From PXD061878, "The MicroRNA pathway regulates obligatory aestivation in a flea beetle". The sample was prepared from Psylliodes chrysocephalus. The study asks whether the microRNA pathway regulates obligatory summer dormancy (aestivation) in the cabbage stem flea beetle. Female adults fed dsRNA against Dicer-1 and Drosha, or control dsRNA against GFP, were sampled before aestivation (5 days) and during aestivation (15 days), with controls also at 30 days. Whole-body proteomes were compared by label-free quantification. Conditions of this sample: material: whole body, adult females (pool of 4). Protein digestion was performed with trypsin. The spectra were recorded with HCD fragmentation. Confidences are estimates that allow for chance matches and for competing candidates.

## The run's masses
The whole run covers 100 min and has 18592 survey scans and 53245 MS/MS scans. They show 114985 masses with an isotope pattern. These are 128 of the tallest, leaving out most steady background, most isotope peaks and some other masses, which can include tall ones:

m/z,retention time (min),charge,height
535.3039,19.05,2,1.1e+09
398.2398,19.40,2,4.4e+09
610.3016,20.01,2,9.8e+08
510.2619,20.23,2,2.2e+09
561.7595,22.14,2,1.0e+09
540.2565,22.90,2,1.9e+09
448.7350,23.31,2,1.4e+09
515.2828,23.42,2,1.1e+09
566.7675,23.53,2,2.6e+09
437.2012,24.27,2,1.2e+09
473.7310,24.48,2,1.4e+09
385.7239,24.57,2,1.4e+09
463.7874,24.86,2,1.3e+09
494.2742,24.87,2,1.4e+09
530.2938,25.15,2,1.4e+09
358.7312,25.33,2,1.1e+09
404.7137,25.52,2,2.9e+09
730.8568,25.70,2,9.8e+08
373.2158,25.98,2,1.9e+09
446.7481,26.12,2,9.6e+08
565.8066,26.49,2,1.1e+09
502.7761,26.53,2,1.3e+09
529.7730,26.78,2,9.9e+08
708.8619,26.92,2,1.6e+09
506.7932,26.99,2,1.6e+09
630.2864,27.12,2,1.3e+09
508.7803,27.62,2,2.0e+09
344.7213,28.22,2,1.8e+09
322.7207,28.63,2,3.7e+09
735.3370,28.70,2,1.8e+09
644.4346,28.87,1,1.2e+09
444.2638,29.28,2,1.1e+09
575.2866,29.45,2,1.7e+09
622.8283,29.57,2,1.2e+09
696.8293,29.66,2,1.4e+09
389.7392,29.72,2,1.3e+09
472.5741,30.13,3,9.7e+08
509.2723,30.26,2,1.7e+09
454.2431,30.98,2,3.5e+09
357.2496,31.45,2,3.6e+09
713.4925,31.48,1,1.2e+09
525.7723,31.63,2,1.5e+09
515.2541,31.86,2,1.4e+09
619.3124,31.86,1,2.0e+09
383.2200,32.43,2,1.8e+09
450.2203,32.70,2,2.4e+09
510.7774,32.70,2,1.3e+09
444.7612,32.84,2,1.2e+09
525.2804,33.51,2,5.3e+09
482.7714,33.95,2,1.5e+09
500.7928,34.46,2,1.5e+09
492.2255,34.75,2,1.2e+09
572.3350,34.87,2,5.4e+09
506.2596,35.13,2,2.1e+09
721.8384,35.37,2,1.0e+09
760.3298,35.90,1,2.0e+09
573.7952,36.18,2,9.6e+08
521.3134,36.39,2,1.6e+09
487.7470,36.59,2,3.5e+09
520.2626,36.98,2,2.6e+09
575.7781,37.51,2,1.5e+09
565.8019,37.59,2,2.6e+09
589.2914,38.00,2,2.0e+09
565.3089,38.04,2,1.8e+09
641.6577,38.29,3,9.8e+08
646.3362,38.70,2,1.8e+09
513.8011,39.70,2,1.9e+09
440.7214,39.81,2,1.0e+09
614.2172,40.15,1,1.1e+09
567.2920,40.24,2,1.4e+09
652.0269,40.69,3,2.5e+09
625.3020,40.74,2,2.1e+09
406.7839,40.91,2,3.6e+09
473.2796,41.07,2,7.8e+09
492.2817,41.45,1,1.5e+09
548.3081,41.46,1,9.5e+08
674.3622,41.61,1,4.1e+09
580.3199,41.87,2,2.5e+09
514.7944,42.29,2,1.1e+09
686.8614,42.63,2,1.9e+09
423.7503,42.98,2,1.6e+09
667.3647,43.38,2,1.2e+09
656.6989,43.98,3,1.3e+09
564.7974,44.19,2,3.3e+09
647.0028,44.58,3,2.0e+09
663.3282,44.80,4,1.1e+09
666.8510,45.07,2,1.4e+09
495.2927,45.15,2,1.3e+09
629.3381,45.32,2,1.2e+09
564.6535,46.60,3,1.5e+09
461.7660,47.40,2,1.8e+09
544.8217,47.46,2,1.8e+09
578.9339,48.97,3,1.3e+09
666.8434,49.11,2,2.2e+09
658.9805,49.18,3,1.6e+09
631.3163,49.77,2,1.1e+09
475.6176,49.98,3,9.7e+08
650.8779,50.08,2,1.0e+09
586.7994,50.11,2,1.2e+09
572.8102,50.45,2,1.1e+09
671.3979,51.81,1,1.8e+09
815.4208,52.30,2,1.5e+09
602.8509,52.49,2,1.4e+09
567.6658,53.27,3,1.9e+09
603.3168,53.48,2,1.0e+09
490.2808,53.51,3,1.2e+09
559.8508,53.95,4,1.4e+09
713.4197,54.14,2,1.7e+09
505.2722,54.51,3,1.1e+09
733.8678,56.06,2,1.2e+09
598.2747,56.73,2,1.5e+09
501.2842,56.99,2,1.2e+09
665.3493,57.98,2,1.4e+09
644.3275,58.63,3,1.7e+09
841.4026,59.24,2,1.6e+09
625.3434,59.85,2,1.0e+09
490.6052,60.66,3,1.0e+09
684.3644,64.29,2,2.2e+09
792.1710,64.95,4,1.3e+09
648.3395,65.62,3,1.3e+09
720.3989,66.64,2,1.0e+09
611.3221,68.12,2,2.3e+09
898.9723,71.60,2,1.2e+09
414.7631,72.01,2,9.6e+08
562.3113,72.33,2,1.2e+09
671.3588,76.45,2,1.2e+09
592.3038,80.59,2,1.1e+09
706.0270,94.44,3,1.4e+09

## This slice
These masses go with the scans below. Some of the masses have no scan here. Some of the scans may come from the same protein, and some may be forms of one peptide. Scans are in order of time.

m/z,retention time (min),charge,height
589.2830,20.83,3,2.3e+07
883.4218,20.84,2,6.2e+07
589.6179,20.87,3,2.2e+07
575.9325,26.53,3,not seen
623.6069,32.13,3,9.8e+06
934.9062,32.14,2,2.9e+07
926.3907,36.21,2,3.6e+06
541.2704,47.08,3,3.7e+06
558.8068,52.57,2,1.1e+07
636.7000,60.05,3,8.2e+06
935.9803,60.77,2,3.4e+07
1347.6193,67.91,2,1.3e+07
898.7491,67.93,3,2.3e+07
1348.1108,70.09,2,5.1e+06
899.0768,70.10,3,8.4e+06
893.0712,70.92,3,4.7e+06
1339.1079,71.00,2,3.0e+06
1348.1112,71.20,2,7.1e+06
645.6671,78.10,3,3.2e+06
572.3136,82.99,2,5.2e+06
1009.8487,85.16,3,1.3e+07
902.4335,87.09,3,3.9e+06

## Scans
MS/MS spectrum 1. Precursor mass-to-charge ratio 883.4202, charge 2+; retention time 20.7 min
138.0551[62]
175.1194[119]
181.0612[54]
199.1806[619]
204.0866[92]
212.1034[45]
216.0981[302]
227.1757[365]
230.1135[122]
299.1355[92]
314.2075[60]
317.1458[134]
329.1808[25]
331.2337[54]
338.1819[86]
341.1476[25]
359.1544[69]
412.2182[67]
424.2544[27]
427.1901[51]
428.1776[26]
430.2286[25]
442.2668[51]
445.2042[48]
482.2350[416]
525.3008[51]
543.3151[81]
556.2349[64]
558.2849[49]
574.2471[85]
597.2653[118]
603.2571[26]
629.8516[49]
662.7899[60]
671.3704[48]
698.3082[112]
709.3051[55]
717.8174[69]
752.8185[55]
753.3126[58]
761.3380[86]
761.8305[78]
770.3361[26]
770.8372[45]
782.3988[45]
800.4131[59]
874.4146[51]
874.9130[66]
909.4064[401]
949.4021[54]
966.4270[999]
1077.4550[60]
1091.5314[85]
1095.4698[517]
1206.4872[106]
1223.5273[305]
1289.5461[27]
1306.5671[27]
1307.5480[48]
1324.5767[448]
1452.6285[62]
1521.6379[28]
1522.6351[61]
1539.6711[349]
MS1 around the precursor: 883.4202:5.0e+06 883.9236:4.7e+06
Explained peaks: 175.12 (y1 +R), 338.18 (y2 +Y), 482.24 (y4 +GS), 597.27 (y5 +D), 698.31 (y6 +T), 909.41 (y8 +PN), 966.43 (y9 +G), 1095.47 (y10 +E), 1223.53 (y11 +Q), 1324.58 (y12 +T), 662.79 (y12 2+), 1452.63 (y13 +Q), 1539.67 (y14 +S), 770.34 (y14 2+), 227.18 (b2 +II), 314.21 (b3 +S), 442.27 (b4 +Q), 543.32 (b5 +T), 671.37 (b6 +Q), 800.41 (b7 +E), 949.40 (y9-NH3), 1077.46 (y10-H2O), 603.26 (y11-H2O 2+), 1306.57 (y12-H2O), 1307.55 (y12-NH3), 717.82 (y13-H2O 2+), 1522.64 (y14-NH3), 761.34 (y14-H2O 2+), 761.83 (y14-NH3 2+), 424.25 (b4-H2O), 525.30 (b5-H2O), 782.40 (b7-H2O), 199.18 (a2), 874.41 (parent-H2O 2+), 874.91 (parent-NH3 2+), 212.10 (int PN), 216.10 (int SQ), 230.11 (int QT), 299.14 (int SQT-H2O), 317.15 (int SQT), 329.18 (int ISQ), 341.15 (int TQE-H2O), 359.15 (int TQE), 428.18 (int PNTD), 430.23 (int ISQT), 445.20 (int SQTQ), 770.84 (y14 2+ isotope)
Ranking:
1. IISQTQEGPNTDGSYR (prob. 0.99)
From: Uncharacterized protein (PSYICH_LOCUS6057, A0A9P0CRV6)

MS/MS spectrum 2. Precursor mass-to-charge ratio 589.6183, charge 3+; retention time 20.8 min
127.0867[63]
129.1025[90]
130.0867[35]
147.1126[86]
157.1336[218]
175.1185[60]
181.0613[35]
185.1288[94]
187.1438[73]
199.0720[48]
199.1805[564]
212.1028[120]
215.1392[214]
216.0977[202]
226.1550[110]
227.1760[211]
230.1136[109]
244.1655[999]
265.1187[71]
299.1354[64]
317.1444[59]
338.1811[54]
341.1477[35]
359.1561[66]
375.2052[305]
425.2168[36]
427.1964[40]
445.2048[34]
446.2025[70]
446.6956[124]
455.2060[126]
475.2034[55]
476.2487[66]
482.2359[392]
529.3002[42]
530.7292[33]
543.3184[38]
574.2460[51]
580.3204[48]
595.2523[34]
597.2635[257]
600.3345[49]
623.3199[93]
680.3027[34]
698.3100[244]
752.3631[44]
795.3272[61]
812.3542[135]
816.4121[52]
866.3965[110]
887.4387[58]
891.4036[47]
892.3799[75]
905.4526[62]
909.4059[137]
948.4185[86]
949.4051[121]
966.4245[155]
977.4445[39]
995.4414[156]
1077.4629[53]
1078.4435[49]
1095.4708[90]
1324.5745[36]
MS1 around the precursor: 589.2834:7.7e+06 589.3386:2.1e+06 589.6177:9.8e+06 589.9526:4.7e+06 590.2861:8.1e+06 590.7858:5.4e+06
Explained peaks: 175.12 (y1 +R), 338.18 (y2 +Y), 425.22 (y3 +S), 482.24 (y4 +G), 597.26 (y5 +D), 299.14 (y5 2+), 698.31 (y6 +T), 812.35 (y7 +N), 909.41 (y8 +P), 455.21 (y8 2+), 966.42 (y9 +G), 1095.47 (y10 +E), 1324.57 (y12 +TQ), 227.18 (b2 +II), 543.32 (b5 +SQT), 680.30 (y6-H2O), 341.15 (y6-NH3 2+), 795.33 (y7-NH3), 891.40 (y8-H2O), 892.38 (y8-NH3), 446.20 (y8-H2O 2+), 446.70 (y8-NH3 2+), 948.42 (y9-H2O), 949.41 (y9-NH3), 475.20 (y9-NH3 2+), 1077.46 (y10-H2O), 1078.44 (y10-NH3), 199.18 (a2), 212.10 (int PN), 216.10 (int SQ), 230.11 (int QT), 317.14 (int SQT), 359.16 (int TQE), 445.20 (int SQTQ)
Ranking:
1. IISQTQEGPNTDGSYR as its M+1 isotope (prob. 0.99)
From: Uncharacterized protein (PSYICH_LOCUS6057, A0A9P0CRV6)

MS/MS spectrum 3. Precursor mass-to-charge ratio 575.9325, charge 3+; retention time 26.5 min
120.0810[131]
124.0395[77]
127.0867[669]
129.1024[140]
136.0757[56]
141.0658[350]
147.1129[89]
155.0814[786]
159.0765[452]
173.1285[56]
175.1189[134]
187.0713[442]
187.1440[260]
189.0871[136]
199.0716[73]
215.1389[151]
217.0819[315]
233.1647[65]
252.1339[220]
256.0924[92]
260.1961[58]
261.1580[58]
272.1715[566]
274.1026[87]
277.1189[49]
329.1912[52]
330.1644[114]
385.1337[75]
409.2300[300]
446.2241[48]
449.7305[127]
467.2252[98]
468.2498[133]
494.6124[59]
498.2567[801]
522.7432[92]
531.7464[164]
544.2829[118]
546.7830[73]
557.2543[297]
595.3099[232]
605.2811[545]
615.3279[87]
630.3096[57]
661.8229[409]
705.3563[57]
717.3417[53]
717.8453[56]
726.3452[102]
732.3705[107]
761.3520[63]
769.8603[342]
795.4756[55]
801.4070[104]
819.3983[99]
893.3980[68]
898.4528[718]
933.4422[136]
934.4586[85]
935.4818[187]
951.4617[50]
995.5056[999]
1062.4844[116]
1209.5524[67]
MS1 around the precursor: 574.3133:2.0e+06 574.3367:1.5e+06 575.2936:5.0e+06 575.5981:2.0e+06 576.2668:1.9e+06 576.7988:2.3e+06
Explained peaks: nothing assigned
Ranking: unassigned
Several fragments fit a peptide of similar m/z: GESELFENSHWHPR, charge 3, m/z 575.60; its peaks: 175.12 (y1), 187.07 (b2), 272.17 (y2), 274.10 (b3), 409.23 (y3), 595.31 (y4), 732.37 (y5), 819.40 (y6), 933.44 (y7), 1062.48 (y8), 1209.55 (y9)

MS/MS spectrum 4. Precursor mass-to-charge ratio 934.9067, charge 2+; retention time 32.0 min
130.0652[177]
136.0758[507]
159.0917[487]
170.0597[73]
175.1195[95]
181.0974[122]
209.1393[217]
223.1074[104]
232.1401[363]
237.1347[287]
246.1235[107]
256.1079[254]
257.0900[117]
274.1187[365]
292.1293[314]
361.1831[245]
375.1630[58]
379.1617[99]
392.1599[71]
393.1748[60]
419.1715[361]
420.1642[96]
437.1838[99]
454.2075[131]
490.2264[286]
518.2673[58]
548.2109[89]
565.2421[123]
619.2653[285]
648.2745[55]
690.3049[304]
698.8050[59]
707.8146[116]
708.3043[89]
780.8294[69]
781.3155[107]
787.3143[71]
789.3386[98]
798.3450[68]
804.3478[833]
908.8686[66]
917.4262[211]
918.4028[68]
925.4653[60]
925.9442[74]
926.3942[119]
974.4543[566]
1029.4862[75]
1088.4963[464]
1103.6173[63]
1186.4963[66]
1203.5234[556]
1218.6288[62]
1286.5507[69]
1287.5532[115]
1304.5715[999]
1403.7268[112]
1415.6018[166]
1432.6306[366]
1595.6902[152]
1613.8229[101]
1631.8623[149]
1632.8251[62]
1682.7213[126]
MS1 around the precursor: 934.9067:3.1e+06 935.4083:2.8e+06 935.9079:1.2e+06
Explained peaks: 175.12 (y1 +R), 232.14 (y2 +G), 361.18 (y3 +E), 490.23 (y4 +E), 619.27 (y5 +E), 690.30 (y6 +A), 804.35 (y7 +N), 917.43 (y8 +I), 974.45 (y9 +G), 1088.50 (y10 +N), 1203.52 (y11 +D), 1304.57 (y12 +T), 1432.63 (y13 +Q), 1595.69 (y14 +Y), 798.35 (y14 2+), 1682.72 (y15 +S), 274.12 (b2 +WS), 437.18 (b3 +Y), 565.24 (b4 +Q), 781.32 (b6 +TD), 787.31 (y7-NH3), 1186.50 (y11-NH3), 1286.55 (y12-H2O), 1287.55 (y12-NH3), 1415.60 (y13-NH3), 707.81 (y13-H2O 2+), 708.30 (y13-NH3 2+), 789.34 (y14-H2O 2+), 256.11 (b2-H2O), 419.17 (b3-H2O), 548.21 (b4-NH3), 648.27 (b5-H2O), 246.12 (a2), 926.39 (parent-NH3 2+), 292.13 (int YQ), 379.16 (int SYQ), 393.17 (int YQT), 136.08 (imm Y), 159.09 (imm W)
Ranking:
1. WSYQTDNGINAEEEGR (prob. 0.99)
From: Uncharacterized protein (PSYICH_LOCUS6057, A0A9P0CRV6)

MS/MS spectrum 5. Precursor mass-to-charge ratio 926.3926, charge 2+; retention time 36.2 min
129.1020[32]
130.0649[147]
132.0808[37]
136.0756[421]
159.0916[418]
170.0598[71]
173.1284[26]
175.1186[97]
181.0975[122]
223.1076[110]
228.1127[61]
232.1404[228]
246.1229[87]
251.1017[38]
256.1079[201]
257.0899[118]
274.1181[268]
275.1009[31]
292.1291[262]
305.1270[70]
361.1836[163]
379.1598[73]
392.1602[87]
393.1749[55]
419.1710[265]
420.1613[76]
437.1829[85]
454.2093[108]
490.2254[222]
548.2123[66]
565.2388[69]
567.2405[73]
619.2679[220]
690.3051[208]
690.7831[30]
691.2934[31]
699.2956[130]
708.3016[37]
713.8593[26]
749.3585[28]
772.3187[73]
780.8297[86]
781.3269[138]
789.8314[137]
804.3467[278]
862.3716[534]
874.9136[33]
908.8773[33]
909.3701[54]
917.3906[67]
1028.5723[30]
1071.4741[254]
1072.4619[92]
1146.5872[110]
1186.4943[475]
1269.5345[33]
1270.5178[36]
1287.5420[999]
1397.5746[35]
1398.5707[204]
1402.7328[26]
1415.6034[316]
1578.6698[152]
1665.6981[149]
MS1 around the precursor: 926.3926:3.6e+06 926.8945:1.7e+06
Compared with scan 4, the neutral mass is about 17.03 Da lighter. Recurring here: that scan's b4, y1, y2, y3, y4, y5, y6 and y7. Shifted by that mass: scan 4's y10 to 1071.47, y11 to 1186.49, y12 to 1287.54, y13 to 1415.60, y14 to 1578.67.
Explained peaks: 175.12 (y1 +R), 232.14 (y2 +G), 361.18 (y3 +E), 490.23 (y4 +E), 619.27 (y5 +E), 690.31 (y6 +A), 804.35 (y7 +N), 1071.47 (y10 +N[Ammonia-loss]GI), 1186.49 (y11 +D), 1287.54 (y12 +T), 1415.60 (y13 +Q), 708.30 (y13 2+), 1578.67 (y14 +Y), 789.83 (y14 2+), 1665.70 (y15 +S), 274.12 (b2 +WS), 437.18 (b3 +Y), 565.24 (b4 +Q), 1269.53 (y12-H2O), 1270.52 (y12-NH3), 1398.57 (y13-NH3), 699.30 (y13-H2O 2+), 780.83 (y14-H2O 2+), 256.11 (b2-H2O), 419.17 (b3-H2O), 548.21 (b4-NH3), 246.12 (a2), 917.39 (parent-H2O 2+), 223.11 (int SY-CO), 251.10 (int SY), 292.13 (int YQ), 379.16 (int SYQ), 393.17 (int YQT), 136.08 (imm Y), 159.09 (imm W), 781.33 (y14-H2O 2+ isotope)
Ranking:
1. WSYQTDN[Ammonia-loss]GINAEEEGR (prob. 0.70)
From: Uncharacterized protein (PSYICH_LOCUS6057, A0A9P0CRV6), if the peptide is right

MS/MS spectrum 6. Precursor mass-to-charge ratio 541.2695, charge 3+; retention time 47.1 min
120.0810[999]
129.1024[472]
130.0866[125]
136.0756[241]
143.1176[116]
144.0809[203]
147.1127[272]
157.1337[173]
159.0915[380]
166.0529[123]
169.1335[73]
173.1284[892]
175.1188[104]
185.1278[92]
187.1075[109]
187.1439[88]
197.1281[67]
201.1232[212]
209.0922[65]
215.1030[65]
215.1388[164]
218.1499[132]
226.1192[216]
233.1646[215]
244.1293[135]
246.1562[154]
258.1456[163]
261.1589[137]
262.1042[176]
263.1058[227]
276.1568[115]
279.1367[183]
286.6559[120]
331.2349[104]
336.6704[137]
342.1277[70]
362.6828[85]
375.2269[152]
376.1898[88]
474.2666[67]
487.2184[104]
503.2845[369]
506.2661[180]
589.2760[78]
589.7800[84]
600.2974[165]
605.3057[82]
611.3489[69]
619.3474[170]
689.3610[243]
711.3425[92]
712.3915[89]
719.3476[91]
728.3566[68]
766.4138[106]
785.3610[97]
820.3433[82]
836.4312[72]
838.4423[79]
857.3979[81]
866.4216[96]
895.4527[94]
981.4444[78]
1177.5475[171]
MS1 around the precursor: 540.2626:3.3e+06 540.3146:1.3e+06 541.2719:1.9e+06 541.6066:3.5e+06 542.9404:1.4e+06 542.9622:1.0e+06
Explained peaks: 147.11 (y1 +K), 218.15 (y2 +A), 331.23 (y3 +I), 503.28 (y5 +GD), 689.36 (y6 +W), 836.43 (y7 +F), 1177.55 (y10 +PDE), 589.28 (y10 2+), 201.12 (b2 +SI), 785.36 (b7), 129.10 (y1-H2O), 130.09 (y1-NH3), 336.67 (y6-NH3 2+), 173.13 (a2), 157.13 (int IA-CO), 185.13 (int IA), 244.13 (int DK), 342.13 (int PDE), 120.08 (imm F), 159.09 (imm W), 589.78 (y10 2+ isotope)
Ranking:
1. SIDKPDEFWGDIAK as its M+1 isotope (prob. 0.99)
From: Acetyl-coenzyme A synthetase (PSYICH_LOCUS9216, A0A9P0D102)

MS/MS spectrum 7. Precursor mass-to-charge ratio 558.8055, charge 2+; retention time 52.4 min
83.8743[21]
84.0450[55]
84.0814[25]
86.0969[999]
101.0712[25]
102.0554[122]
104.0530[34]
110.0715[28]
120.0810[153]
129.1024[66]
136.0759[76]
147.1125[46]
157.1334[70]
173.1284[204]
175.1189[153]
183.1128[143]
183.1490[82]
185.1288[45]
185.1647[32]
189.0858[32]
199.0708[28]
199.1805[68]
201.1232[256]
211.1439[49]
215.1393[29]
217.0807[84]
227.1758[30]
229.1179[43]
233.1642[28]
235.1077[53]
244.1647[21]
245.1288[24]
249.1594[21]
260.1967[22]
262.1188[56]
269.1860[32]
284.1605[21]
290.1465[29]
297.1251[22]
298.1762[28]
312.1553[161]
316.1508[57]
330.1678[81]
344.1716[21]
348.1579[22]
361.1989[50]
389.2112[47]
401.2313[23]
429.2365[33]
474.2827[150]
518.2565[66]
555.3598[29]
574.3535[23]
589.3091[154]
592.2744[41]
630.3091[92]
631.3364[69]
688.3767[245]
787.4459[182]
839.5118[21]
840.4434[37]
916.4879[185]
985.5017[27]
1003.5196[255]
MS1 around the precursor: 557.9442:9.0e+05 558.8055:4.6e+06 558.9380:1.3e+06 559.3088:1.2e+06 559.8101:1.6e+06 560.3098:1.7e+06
Explained peaks: 175.12 (y1 +R), 361.20 (y2 +W), 474.28 (y3 +L), 589.31 (y4 +D), 688.38 (y5 +V), 787.45 (y6 +V), 916.49 (y7 +E), 1003.52 (y8 +S), 201.12 (b2 +IS), 330.17 (b3 +E), 429.24 (b4 +V), 344.17 (y2-NH3), 985.50 (y8-H2O), 183.11 (b2-H2O), 312.16 (b3-H2O), 173.13 (a2), 189.09 (int SE-CO), 199.07 (int SE-H2O), 217.08 (int SE), 229.12 (int EV), 316.15 (int SEV), 84.05 (imm E-H2O), 86.10 (imm L/I), 102.06 (imm E)
Ranking:
1. ISEVVDLWR (prob. 0.99)
From: Coatomer subunit beta' (PSYICH_LOCUS5476, A0A9P0CRC7)

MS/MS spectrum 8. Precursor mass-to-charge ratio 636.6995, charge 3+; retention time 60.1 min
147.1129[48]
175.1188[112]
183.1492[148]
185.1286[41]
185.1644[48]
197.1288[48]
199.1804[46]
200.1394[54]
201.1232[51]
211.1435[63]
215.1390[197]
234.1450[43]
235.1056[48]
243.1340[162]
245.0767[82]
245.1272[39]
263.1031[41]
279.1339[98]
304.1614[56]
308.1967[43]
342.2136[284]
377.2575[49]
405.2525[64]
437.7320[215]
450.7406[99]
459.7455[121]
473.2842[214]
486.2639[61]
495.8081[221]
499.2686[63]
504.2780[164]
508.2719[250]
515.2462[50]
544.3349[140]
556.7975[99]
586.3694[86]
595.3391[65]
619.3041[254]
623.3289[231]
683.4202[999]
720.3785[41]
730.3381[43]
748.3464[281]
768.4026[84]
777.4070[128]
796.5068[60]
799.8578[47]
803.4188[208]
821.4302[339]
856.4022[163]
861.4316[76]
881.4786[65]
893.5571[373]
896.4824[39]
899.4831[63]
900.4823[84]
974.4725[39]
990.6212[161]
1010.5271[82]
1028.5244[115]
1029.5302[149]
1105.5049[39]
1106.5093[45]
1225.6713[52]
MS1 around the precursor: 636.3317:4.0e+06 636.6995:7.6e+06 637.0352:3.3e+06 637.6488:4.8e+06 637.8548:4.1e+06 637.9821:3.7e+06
Explained peaks: 175.12 (y1 +R), 473.28 (y4 +GIQ), 586.37 (y5 +I), 683.42 (y6 +P), 342.21 (y6 2+), 796.51 (y7 +I), 893.56 (y8 +P), 495.81 (y9 2+ +P), 544.33 (y10 2+ +P), 623.33 (b6), 720.38 (b7 +P), 821.43 (b8 +T), 459.75 (b9 2+ +P), 508.27 (b10 2+ +P), 556.80 (b11 2+ +P), 1225.67 (b12 +I), 803.42 (b8-H2O), 450.74 (b9-H2O 2+), 499.27 (b10-H2O 2+), 595.34 (a6), 183.15 (int LP-CO), 211.14 (int LP), 308.20 (int PPI), 405.25 (int PPPI)
Ranking:
1. AFGPHLPTPPPIPIGIQR (prob. 0.99)
From: Uncharacterized protein (PSYICH_LOCUS6057, A0A9P0CRV6)

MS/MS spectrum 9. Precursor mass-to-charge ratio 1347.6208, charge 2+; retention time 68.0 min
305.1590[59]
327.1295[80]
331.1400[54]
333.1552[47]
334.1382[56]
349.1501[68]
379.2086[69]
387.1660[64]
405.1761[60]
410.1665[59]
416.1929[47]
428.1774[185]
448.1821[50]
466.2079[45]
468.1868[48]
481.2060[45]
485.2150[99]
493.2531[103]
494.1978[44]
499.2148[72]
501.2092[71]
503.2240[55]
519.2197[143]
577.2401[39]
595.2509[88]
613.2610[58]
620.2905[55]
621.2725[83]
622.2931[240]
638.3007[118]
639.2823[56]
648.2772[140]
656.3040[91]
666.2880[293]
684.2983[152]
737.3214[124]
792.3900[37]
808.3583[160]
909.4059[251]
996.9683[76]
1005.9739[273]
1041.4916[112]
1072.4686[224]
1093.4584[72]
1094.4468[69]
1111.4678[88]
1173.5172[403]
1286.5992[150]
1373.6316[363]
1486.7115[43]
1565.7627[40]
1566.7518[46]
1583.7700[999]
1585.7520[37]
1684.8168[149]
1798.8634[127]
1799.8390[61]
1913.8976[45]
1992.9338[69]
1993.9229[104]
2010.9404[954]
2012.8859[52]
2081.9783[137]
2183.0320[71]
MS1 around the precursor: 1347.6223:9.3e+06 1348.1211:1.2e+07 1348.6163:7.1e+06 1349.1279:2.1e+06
Explained peaks: 379.21 (y3 +GFR), 493.25 (y4 +N), 622.29 (y5 +E), 737.32 (y6 +D), 808.36 (y7 +A), 909.41 (y8 +T), 1072.47 (y9 +Y), 1173.52 (y10 +T), 1286.60 (y11 +L), 1373.63 (y12 +S), 1486.71 (y13 +I), 1583.77 (y14 +P), 792.39 (y14 2+), 1684.82 (y15 +T), 1798.86 (y16 +N), 1913.90 (y17 +D), 2010.94 (y18 +P), 1005.97 (y18 2+), 2081.98 (y19 +A), 1041.49 (y19 2+), 2183.03 (y20 +T), 349.15 (b4), 613.26 (b6 +YT), 684.30 (b7 +A), 1111.47 (b11), 305.16 (y2-NH3), 1565.76 (y14-H2O), 1566.75 (y14-NH3), 1992.93 (y18-H2O), 1993.92 (y18-NH3), 996.97 (y18-H2O 2+), 331.14 (b4-H2O), 595.25 (b6-H2O), 666.29 (b7-H2O), 1093.46 (b11-H2O), 1094.45 (b11-NH3), 656.30 (a7), 327.13 (int PDN), 428.18 (int PDNT), 448.18 (int ENGF), 499.21 (int FSYT)
Ranking:
1. GGFSYTAPDNTPISLTYTADENGFR (prob. 0.99)
From: Uncharacterized protein (PSYICH_LOCUS6057, A0A9P0CRV6)

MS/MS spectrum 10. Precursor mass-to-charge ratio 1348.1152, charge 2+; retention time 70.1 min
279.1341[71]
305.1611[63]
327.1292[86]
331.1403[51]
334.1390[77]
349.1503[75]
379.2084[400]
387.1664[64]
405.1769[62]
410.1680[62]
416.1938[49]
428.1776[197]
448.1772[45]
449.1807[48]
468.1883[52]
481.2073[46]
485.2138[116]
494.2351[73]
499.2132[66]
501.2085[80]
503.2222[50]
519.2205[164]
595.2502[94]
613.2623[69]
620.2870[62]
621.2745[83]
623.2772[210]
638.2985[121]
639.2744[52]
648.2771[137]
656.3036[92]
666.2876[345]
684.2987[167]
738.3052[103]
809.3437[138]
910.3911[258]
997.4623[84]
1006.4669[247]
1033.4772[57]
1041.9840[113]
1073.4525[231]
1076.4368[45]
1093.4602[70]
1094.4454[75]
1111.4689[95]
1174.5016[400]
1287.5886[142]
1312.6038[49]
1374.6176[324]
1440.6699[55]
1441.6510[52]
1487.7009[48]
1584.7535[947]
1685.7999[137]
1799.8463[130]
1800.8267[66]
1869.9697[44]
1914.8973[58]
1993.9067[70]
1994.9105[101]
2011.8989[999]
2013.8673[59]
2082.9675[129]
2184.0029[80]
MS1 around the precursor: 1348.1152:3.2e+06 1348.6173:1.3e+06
Against scan 9, the neutral mass is about 0.99 Da heavier. Shared peaks include that scan's b4, b6, b7, b11 and y3. Moved by the same mass: that scan's y4 to 494.24, y5 to 623.28, y6 to 738.31, y7 to 809.34, y8 to 910.39.
Explained peaks: 379.21 (y3 +GFR), 494.24 (y4 +N[Deamidated]), 623.28 (y5 +E), 738.31 (y6 +D), 809.34 (y7 +A), 910.39 (y8 +T), 1073.45 (y9 +Y), 1174.50 (y10 +T), 1287.59 (y11 +L), 1374.62 (y12 +S), 1487.70 (y13 +I), 1584.75 (y14 +P), 1685.80 (y15 +T), 1799.85 (y16 +N), 1006.47 (y18 2+ +PD), 2082.97 (y19 +A), 1041.98 (y19 2+), 2184.00 (y20 +T), 349.15 (b4), 613.26 (b6 +YT), 684.30 (b7 +A), 1111.47 (b11), 305.16 (y2-NH3), 1993.91 (y18-H2O), 1994.91 (y18-NH3), 997.46 (y18-H2O 2+), 1033.48 (y19-NH3 2+), 331.14 (b4-H2O), 595.25 (b6-H2O), 666.29 (b7-H2O), 1093.46 (b11-H2O), 1094.45 (b11-NH3), 656.30 (a7), 327.13 (int PDN), 428.18 (int PDNT)
Ranking:
1. GGFSYTAPDNTPISLTYTADEN[Deamidated]GFR (prob. 0.99)
From: Uncharacterized protein (PSYICH_LOCUS6057, A0A9P0CRV6)

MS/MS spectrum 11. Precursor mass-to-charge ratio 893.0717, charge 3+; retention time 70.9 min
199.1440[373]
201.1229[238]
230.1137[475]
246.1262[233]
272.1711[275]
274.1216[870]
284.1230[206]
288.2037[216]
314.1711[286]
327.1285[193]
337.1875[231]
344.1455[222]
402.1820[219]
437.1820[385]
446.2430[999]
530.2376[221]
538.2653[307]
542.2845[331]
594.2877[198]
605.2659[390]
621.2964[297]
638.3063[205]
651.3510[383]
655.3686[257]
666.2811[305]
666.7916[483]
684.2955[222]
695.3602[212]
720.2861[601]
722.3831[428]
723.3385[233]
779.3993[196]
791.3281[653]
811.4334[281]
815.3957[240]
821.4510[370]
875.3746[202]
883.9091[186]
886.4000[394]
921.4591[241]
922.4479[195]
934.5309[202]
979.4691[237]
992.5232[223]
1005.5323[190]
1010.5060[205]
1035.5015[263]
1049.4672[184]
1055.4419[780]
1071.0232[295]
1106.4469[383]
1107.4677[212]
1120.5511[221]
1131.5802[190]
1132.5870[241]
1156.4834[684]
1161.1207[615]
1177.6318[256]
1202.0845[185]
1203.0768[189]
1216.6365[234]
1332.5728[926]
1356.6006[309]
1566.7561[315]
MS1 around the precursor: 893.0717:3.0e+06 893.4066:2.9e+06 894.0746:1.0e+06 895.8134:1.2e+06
Explained peaks: 605.27 (y5), 720.29 (y6 +D), 791.33 (y7 +A), 1055.44 (y9 +YT), 1156.48 (y10 +T), 1356.60 (y12 +SL), 684.30 (b7), 666.28 (b7-H2O), 284.12 (int APD), 327.13 (int PDN)
Ranking:
1. GGFSYTAPDNTPISLTYTADEN[Ammonia-loss]GFR (prob. 0.35)
From: Uncharacterized protein (PSYICH_LOCUS6057, A0A9P0CRV6), if the peptide is right

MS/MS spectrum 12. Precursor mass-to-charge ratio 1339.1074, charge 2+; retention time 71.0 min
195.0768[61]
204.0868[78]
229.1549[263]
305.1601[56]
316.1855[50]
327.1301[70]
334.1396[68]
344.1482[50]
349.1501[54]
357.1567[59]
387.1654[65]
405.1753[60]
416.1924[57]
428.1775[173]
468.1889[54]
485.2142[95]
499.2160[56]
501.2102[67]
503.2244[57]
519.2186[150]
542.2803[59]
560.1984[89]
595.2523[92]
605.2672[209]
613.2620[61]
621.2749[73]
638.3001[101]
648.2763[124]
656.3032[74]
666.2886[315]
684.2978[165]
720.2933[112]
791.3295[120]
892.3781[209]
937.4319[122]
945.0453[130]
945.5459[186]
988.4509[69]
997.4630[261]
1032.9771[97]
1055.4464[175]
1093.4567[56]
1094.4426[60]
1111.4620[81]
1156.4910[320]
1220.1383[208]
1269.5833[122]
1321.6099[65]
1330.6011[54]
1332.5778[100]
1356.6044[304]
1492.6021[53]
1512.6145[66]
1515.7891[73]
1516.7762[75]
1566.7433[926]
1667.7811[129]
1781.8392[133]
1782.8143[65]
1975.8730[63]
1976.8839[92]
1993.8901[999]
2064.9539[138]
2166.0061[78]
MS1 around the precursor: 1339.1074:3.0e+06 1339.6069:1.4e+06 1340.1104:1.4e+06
Against scan 9, this peptide measures about 17.03 Da lighter. Shared peaks include scan 9's b4, b6, b7 and b11. Moved by the same mass: scan 9's y5 to 605.27, y6 to 720.29, y7 to 791.33, y8 to 892.38, y9 to 1055.45.
Explained peaks: 605.27 (y5), 720.29 (y6 +D), 791.33 (y7 +A), 892.38 (y8 +T), 1055.45 (y9 +Y), 1156.49 (y10 +T), 1269.58 (y11 +L), 1356.60 (y12 +S), 1566.74 (y14 +PI), 1667.78 (y15 +T), 1781.84 (y16 +N), 1993.89 (y18 +PD), 997.46 (y18 2+), 2064.95 (y19 +A), 1032.98 (y19 2+), 2166.01 (y20 +T), 349.15 (b4), 613.26 (b6 +YT), 684.30 (b7 +A), 1111.46 (b11), 1321.61 (b13 +PI), 305.16 (y2-NH3), 1976.88 (y18-NH3), 988.45 (y18-H2O 2+), 595.25 (b6-H2O), 666.29 (b7-H2O), 1093.46 (b11-H2O), 1094.44 (b11-NH3), 656.30 (a7), 1330.60 (parent-NH3 2+), 327.13 (int PDN), 428.18 (int PDNT), 499.22 (int FSYT)
Ranking:
1. GGFSYTAPDNTPISLTYTADEN[Ammonia-loss]GFR (prob. 0.60)
From: Uncharacterized protein (PSYICH_LOCUS6057, A0A9P0CRV6), if the peptide is right

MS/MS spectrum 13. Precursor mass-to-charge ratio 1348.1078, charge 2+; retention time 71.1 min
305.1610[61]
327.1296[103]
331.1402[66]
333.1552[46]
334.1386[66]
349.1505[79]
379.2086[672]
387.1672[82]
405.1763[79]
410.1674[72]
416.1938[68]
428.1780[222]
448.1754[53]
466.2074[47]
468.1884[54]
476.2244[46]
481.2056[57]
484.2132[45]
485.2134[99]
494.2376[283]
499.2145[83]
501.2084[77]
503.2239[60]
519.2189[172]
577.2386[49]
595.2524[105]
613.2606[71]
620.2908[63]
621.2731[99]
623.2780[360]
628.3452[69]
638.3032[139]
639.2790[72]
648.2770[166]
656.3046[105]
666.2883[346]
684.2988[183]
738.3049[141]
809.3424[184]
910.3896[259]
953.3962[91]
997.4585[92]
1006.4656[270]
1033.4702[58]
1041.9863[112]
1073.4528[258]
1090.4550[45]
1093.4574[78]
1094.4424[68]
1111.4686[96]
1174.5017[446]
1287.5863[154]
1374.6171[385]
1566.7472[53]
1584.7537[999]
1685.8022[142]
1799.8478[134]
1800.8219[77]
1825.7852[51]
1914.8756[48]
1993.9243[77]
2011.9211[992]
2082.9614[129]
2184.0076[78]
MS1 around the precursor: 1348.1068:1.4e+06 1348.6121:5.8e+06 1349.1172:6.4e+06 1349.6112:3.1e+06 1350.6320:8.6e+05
The same precursor as scan 10. Recurring here: that scan's y12, y14, y15, y16, y18 2+, y19, y19 2+ and y20.
Explained peaks: 379.21 (y3 +GFR), 494.24 (y4 +N[Deamidated]), 623.28 (y5 +E), 738.30 (y6 +D), 809.34 (y7 +A), 910.39 (y8 +T), 1073.45 (y9 +Y), 1174.50 (y10 +T), 1287.59 (y11 +L), 1374.62 (y12 +S), 1584.75 (y14 +PI), 1685.80 (y15 +T), 1799.85 (y16 +N), 1914.88 (y17 +D), 2011.92 (y18 +P), 1006.47 (y18 2+), 2082.96 (y19 +A), 1041.99 (y19 2+), 2184.01 (y20 +T), 349.15 (b4), 613.26 (b6 +YT), 684.30 (b7 +A), 1111.47 (b11), 305.16 (y2-NH3), 476.22 (y4-H2O), 1566.75 (y14-H2O), 1993.92 (y18-H2O), 997.46 (y18-H2O 2+), 1033.47 (y19-NH3 2+), 331.14 (b4-H2O), 595.25 (b6-H2O), 666.29 (b7-H2O), 1093.46 (b11-H2O), 1094.44 (b11-NH3), 656.30 (a7), 327.13 (int PDN), 428.18 (int PDNT)
Ranking:
1. GGFSYTAPDNTPISLTYTADEN[Deamidated]GFR (prob. 0.99)
From: Uncharacterized protein (PSYICH_LOCUS6057, A0A9P0CRV6)

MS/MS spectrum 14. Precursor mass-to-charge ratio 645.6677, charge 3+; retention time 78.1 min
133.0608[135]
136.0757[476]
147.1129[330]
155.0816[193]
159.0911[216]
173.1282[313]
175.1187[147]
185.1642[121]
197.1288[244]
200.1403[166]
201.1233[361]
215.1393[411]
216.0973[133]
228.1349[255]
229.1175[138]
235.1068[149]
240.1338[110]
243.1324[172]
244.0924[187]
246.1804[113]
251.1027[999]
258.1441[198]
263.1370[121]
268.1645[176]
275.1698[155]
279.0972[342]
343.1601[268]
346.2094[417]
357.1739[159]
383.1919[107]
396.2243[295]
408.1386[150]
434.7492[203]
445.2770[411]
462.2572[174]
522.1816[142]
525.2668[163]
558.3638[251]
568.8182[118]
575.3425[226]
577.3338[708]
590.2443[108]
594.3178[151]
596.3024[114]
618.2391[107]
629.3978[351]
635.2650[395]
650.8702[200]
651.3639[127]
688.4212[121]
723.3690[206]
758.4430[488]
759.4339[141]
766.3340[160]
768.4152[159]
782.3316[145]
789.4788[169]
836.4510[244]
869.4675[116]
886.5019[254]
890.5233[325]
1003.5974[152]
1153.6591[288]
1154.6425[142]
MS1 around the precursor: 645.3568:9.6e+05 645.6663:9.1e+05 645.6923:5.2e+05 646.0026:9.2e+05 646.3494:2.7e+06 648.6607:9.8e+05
Explained peaks: 147.11 (y1 +K), 275.17 (y2 +Q), 346.21 (y3 +A), 445.28 (y4 +V), 558.36 (y5 +I), 629.40 (y6 +A), 758.44 (y7 +E), 886.50 (y8 +Q), 1153.66 (y11 +PGL), 577.33 (y11 2+), 650.87 (y12 2+ +F), 279.10 (b2 +DY), 408.14 (b3 +E), 522.18 (b4 +N), 635.27 (b5 +L), 782.33 (b6 +F), 258.14 (y2-NH3), 869.47 (y8-NH3), 434.75 (y8-H2O 2+), 568.82 (y11-NH3 2+), 618.24 (b5-NH3), 251.10 (a2), 155.08 (int PG), 200.14 (int NL-CO), 216.10 (int EN-CO), 228.13 (int NL), 244.09 (int EN), 268.16 (int PGL), 357.17 (int ENL), 396.22 (int PGLQ), 525.27 (int PGLQE), 596.30 (int PGLQEA), 136.08 (imm Y)
Ranking:
1. DYENLFPGLQEAIVAQK (prob. 0.99)
From: Coatomer subunit beta' (PSYICH_LOCUS5476, A0A9P0CRC7)

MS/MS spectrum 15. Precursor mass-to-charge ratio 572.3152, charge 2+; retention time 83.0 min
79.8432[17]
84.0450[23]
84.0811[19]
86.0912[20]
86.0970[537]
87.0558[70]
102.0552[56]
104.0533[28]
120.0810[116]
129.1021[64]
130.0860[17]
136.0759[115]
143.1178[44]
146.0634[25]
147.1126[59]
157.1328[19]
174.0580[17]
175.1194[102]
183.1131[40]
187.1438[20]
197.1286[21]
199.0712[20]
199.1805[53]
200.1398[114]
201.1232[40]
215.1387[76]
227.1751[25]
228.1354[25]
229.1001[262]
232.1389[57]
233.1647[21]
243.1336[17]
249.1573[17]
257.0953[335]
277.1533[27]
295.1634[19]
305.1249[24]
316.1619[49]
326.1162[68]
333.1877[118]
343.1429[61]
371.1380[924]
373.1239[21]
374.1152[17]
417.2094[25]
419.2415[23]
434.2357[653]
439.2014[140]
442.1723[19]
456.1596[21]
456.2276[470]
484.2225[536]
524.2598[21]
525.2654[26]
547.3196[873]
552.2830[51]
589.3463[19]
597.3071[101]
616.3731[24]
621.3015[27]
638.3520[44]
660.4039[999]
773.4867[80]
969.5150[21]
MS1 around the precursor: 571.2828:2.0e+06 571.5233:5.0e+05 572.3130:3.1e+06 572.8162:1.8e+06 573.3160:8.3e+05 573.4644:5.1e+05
Explained peaks: 175.12 (y1 +R), 232.14 (y2 +G), 333.19 (y3 +T), 434.24 (y4 +T), 547.32 (y5 +I), 660.40 (y6 +L), 773.49 (y7 +I), 257.10 (b2 +C[Pyro-carbamidomethyl]L), 371.14 (b3 +N), 484.22 (b4 +I), 597.31 (b5 +L), 969.52 (b9), 316.16 (y3-NH3), 417.21 (y4-NH3), 229.10 (a2), 343.14 (a3), 456.23 (a4), 187.14 (int IT-CO), 197.13 (int IT-H2O), 199.18 (int IL-CO), 200.14 (int LN-CO), 215.14 (int IT), 227.18 (int IL), 228.14 (int LN), 86.10 (imm L/I), 87.06 (imm N)
Ranking:
1. C[Pyro-carbamidomethyl]LNILITTGR (prob. 0.75)
From: Coatomer subunit beta' (PSYICH_LOCUS5476, A0A9P0CRC7), if the peptide is right

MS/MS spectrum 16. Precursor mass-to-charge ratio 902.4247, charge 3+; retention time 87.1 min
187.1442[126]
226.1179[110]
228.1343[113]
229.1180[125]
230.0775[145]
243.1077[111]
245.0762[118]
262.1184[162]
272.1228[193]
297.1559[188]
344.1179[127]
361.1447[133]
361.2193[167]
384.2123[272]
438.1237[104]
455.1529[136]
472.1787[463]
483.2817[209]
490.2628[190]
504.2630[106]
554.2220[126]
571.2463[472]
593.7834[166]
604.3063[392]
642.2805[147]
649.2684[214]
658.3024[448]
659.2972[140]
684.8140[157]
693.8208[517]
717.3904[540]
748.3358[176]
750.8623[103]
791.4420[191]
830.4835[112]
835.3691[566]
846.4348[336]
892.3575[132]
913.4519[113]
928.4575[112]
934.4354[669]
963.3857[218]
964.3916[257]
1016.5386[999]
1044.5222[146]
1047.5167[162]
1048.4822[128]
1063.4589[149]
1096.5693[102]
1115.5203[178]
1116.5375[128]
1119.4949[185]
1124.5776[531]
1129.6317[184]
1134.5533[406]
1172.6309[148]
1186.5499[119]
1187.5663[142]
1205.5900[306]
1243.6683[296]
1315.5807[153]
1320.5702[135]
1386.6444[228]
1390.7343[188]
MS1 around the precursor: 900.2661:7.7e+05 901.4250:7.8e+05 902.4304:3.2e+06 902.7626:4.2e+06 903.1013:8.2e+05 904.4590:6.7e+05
Explained peaks: 361.22 (y3 +SVR), 490.26 (y4 +E), 604.31 (y5 +N), 717.39 (y6 +I), 846.43 (y7 +E), 1016.54 (y9 +LG), 1129.63 (y10 +L), 1243.67 (y11 +N), 1390.73 (y12 +F), 230.08 (b2 +DN), 344.12 (b3 +N), 472.18 (b4 +Q), 571.25 (b5 +V), 642.28 (b6 +A), 455.15 (b4-NH3), 554.22 (b5-NH3), 272.12 (int DGV)
Ranking:
1. DNNQVADDGVESAFNLLGEINESVR (prob. 0.99)
From: Coatomer subunit beta' (PSYICH_LOCUS5476, A0A9P0CRC7)

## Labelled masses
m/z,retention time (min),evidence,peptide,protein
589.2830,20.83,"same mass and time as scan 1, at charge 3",IISQTQEGPNTDGSYR,Uncharacterized protein (A0A9P0CRV6)
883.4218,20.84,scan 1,IISQTQEGPNTDGSYR,Uncharacterized protein (A0A9P0CRV6)
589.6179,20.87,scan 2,IISQTQEGPNTDGSYR as its M+1 isotope,Uncharacterized protein (A0A9P0CRV6)
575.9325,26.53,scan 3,unlabelled,-
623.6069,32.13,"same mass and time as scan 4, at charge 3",WSYQTDNGINAEEEGR,Uncharacterized protein (A0A9P0CRV6)
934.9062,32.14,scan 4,WSYQTDNGINAEEEGR,Uncharacterized protein (A0A9P0CRV6)
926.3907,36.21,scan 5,WSYQTDN[Ammonia-loss]GINAEEEGR (uncertain),"Uncharacterized protein (A0A9P0CRV6), if the peptide is right"
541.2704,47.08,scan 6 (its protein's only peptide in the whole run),SIDKPDEFWGDIAK as its M+1 isotope,Acetyl-coenzyme A synthetase (A0A9P0D102) (rests on one peptide)
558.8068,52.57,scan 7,ISEVVDLWR,Coatomer subunit beta' (A0A9P0CRC7)
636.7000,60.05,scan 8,AFGPHLPTPPPIPIGIQR,Uncharacterized protein (A0A9P0CRV6)
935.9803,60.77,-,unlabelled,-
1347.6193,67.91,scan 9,GGFSYTAPDNTPISLTYTADENGFR,Uncharacterized protein (A0A9P0CRV6)
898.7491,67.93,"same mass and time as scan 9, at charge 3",GGFSYTAPDNTPISLTYTADENGFR,Uncharacterized protein (A0A9P0CRV6)
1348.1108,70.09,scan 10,GGFSYTAPDNTPISLTYTADEN[Deamidated]GFR,Uncharacterized protein (A0A9P0CRV6)
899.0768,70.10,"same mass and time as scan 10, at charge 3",GGFSYTAPDNTPISLTYTADEN[Deamidated]GFR,Uncharacterized protein (A0A9P0CRV6)
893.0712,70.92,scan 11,GGFSYTAPDNTPISLTYTADEN[Ammonia-loss]GFR (only a guess),"Uncharacterized protein (A0A9P0CRV6), if the peptide is right"
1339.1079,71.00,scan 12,GGFSYTAPDNTPISLTYTADEN[Ammonia-loss]GFR (uncertain),"Uncharacterized protein (A0A9P0CRV6), if the peptide is right"
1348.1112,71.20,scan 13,GGFSYTAPDNTPISLTYTADEN[Deamidated]GFR,Uncharacterized protein (A0A9P0CRV6)
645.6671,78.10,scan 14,DYENLFPGLQEAIVAQK,Coatomer subunit beta' (A0A9P0CRC7)
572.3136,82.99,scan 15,C[Pyro-carbamidomethyl]LNILITTGR (uncertain),"Coatomer subunit beta' (A0A9P0CRC7), if the peptide is right"
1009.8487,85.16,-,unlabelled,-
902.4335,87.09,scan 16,DNNQVADDGVESAFNLLGEINESVR,Coatomer subunit beta' (A0A9P0CRC7)

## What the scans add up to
- Scans 1, 2, 4, 8, 9, 10 and 13: 4 peptides of Uncharacterized protein (PSYICH_LOCUS6057, A0A9P0CRV6). These scans cover residues 31-62 and 77-119 of its 135 residues. Scans 5, 11 and 12 may belong here too.
- Scans 7, 14 and 16: 3 peptides of Coatomer subunit beta' (PSYICH_LOCUS5476, A0A9P0CRC7). These scans cover residues 502-526, 767-775 and 794-810 of its 906 residues. Scan 15 may belong here too.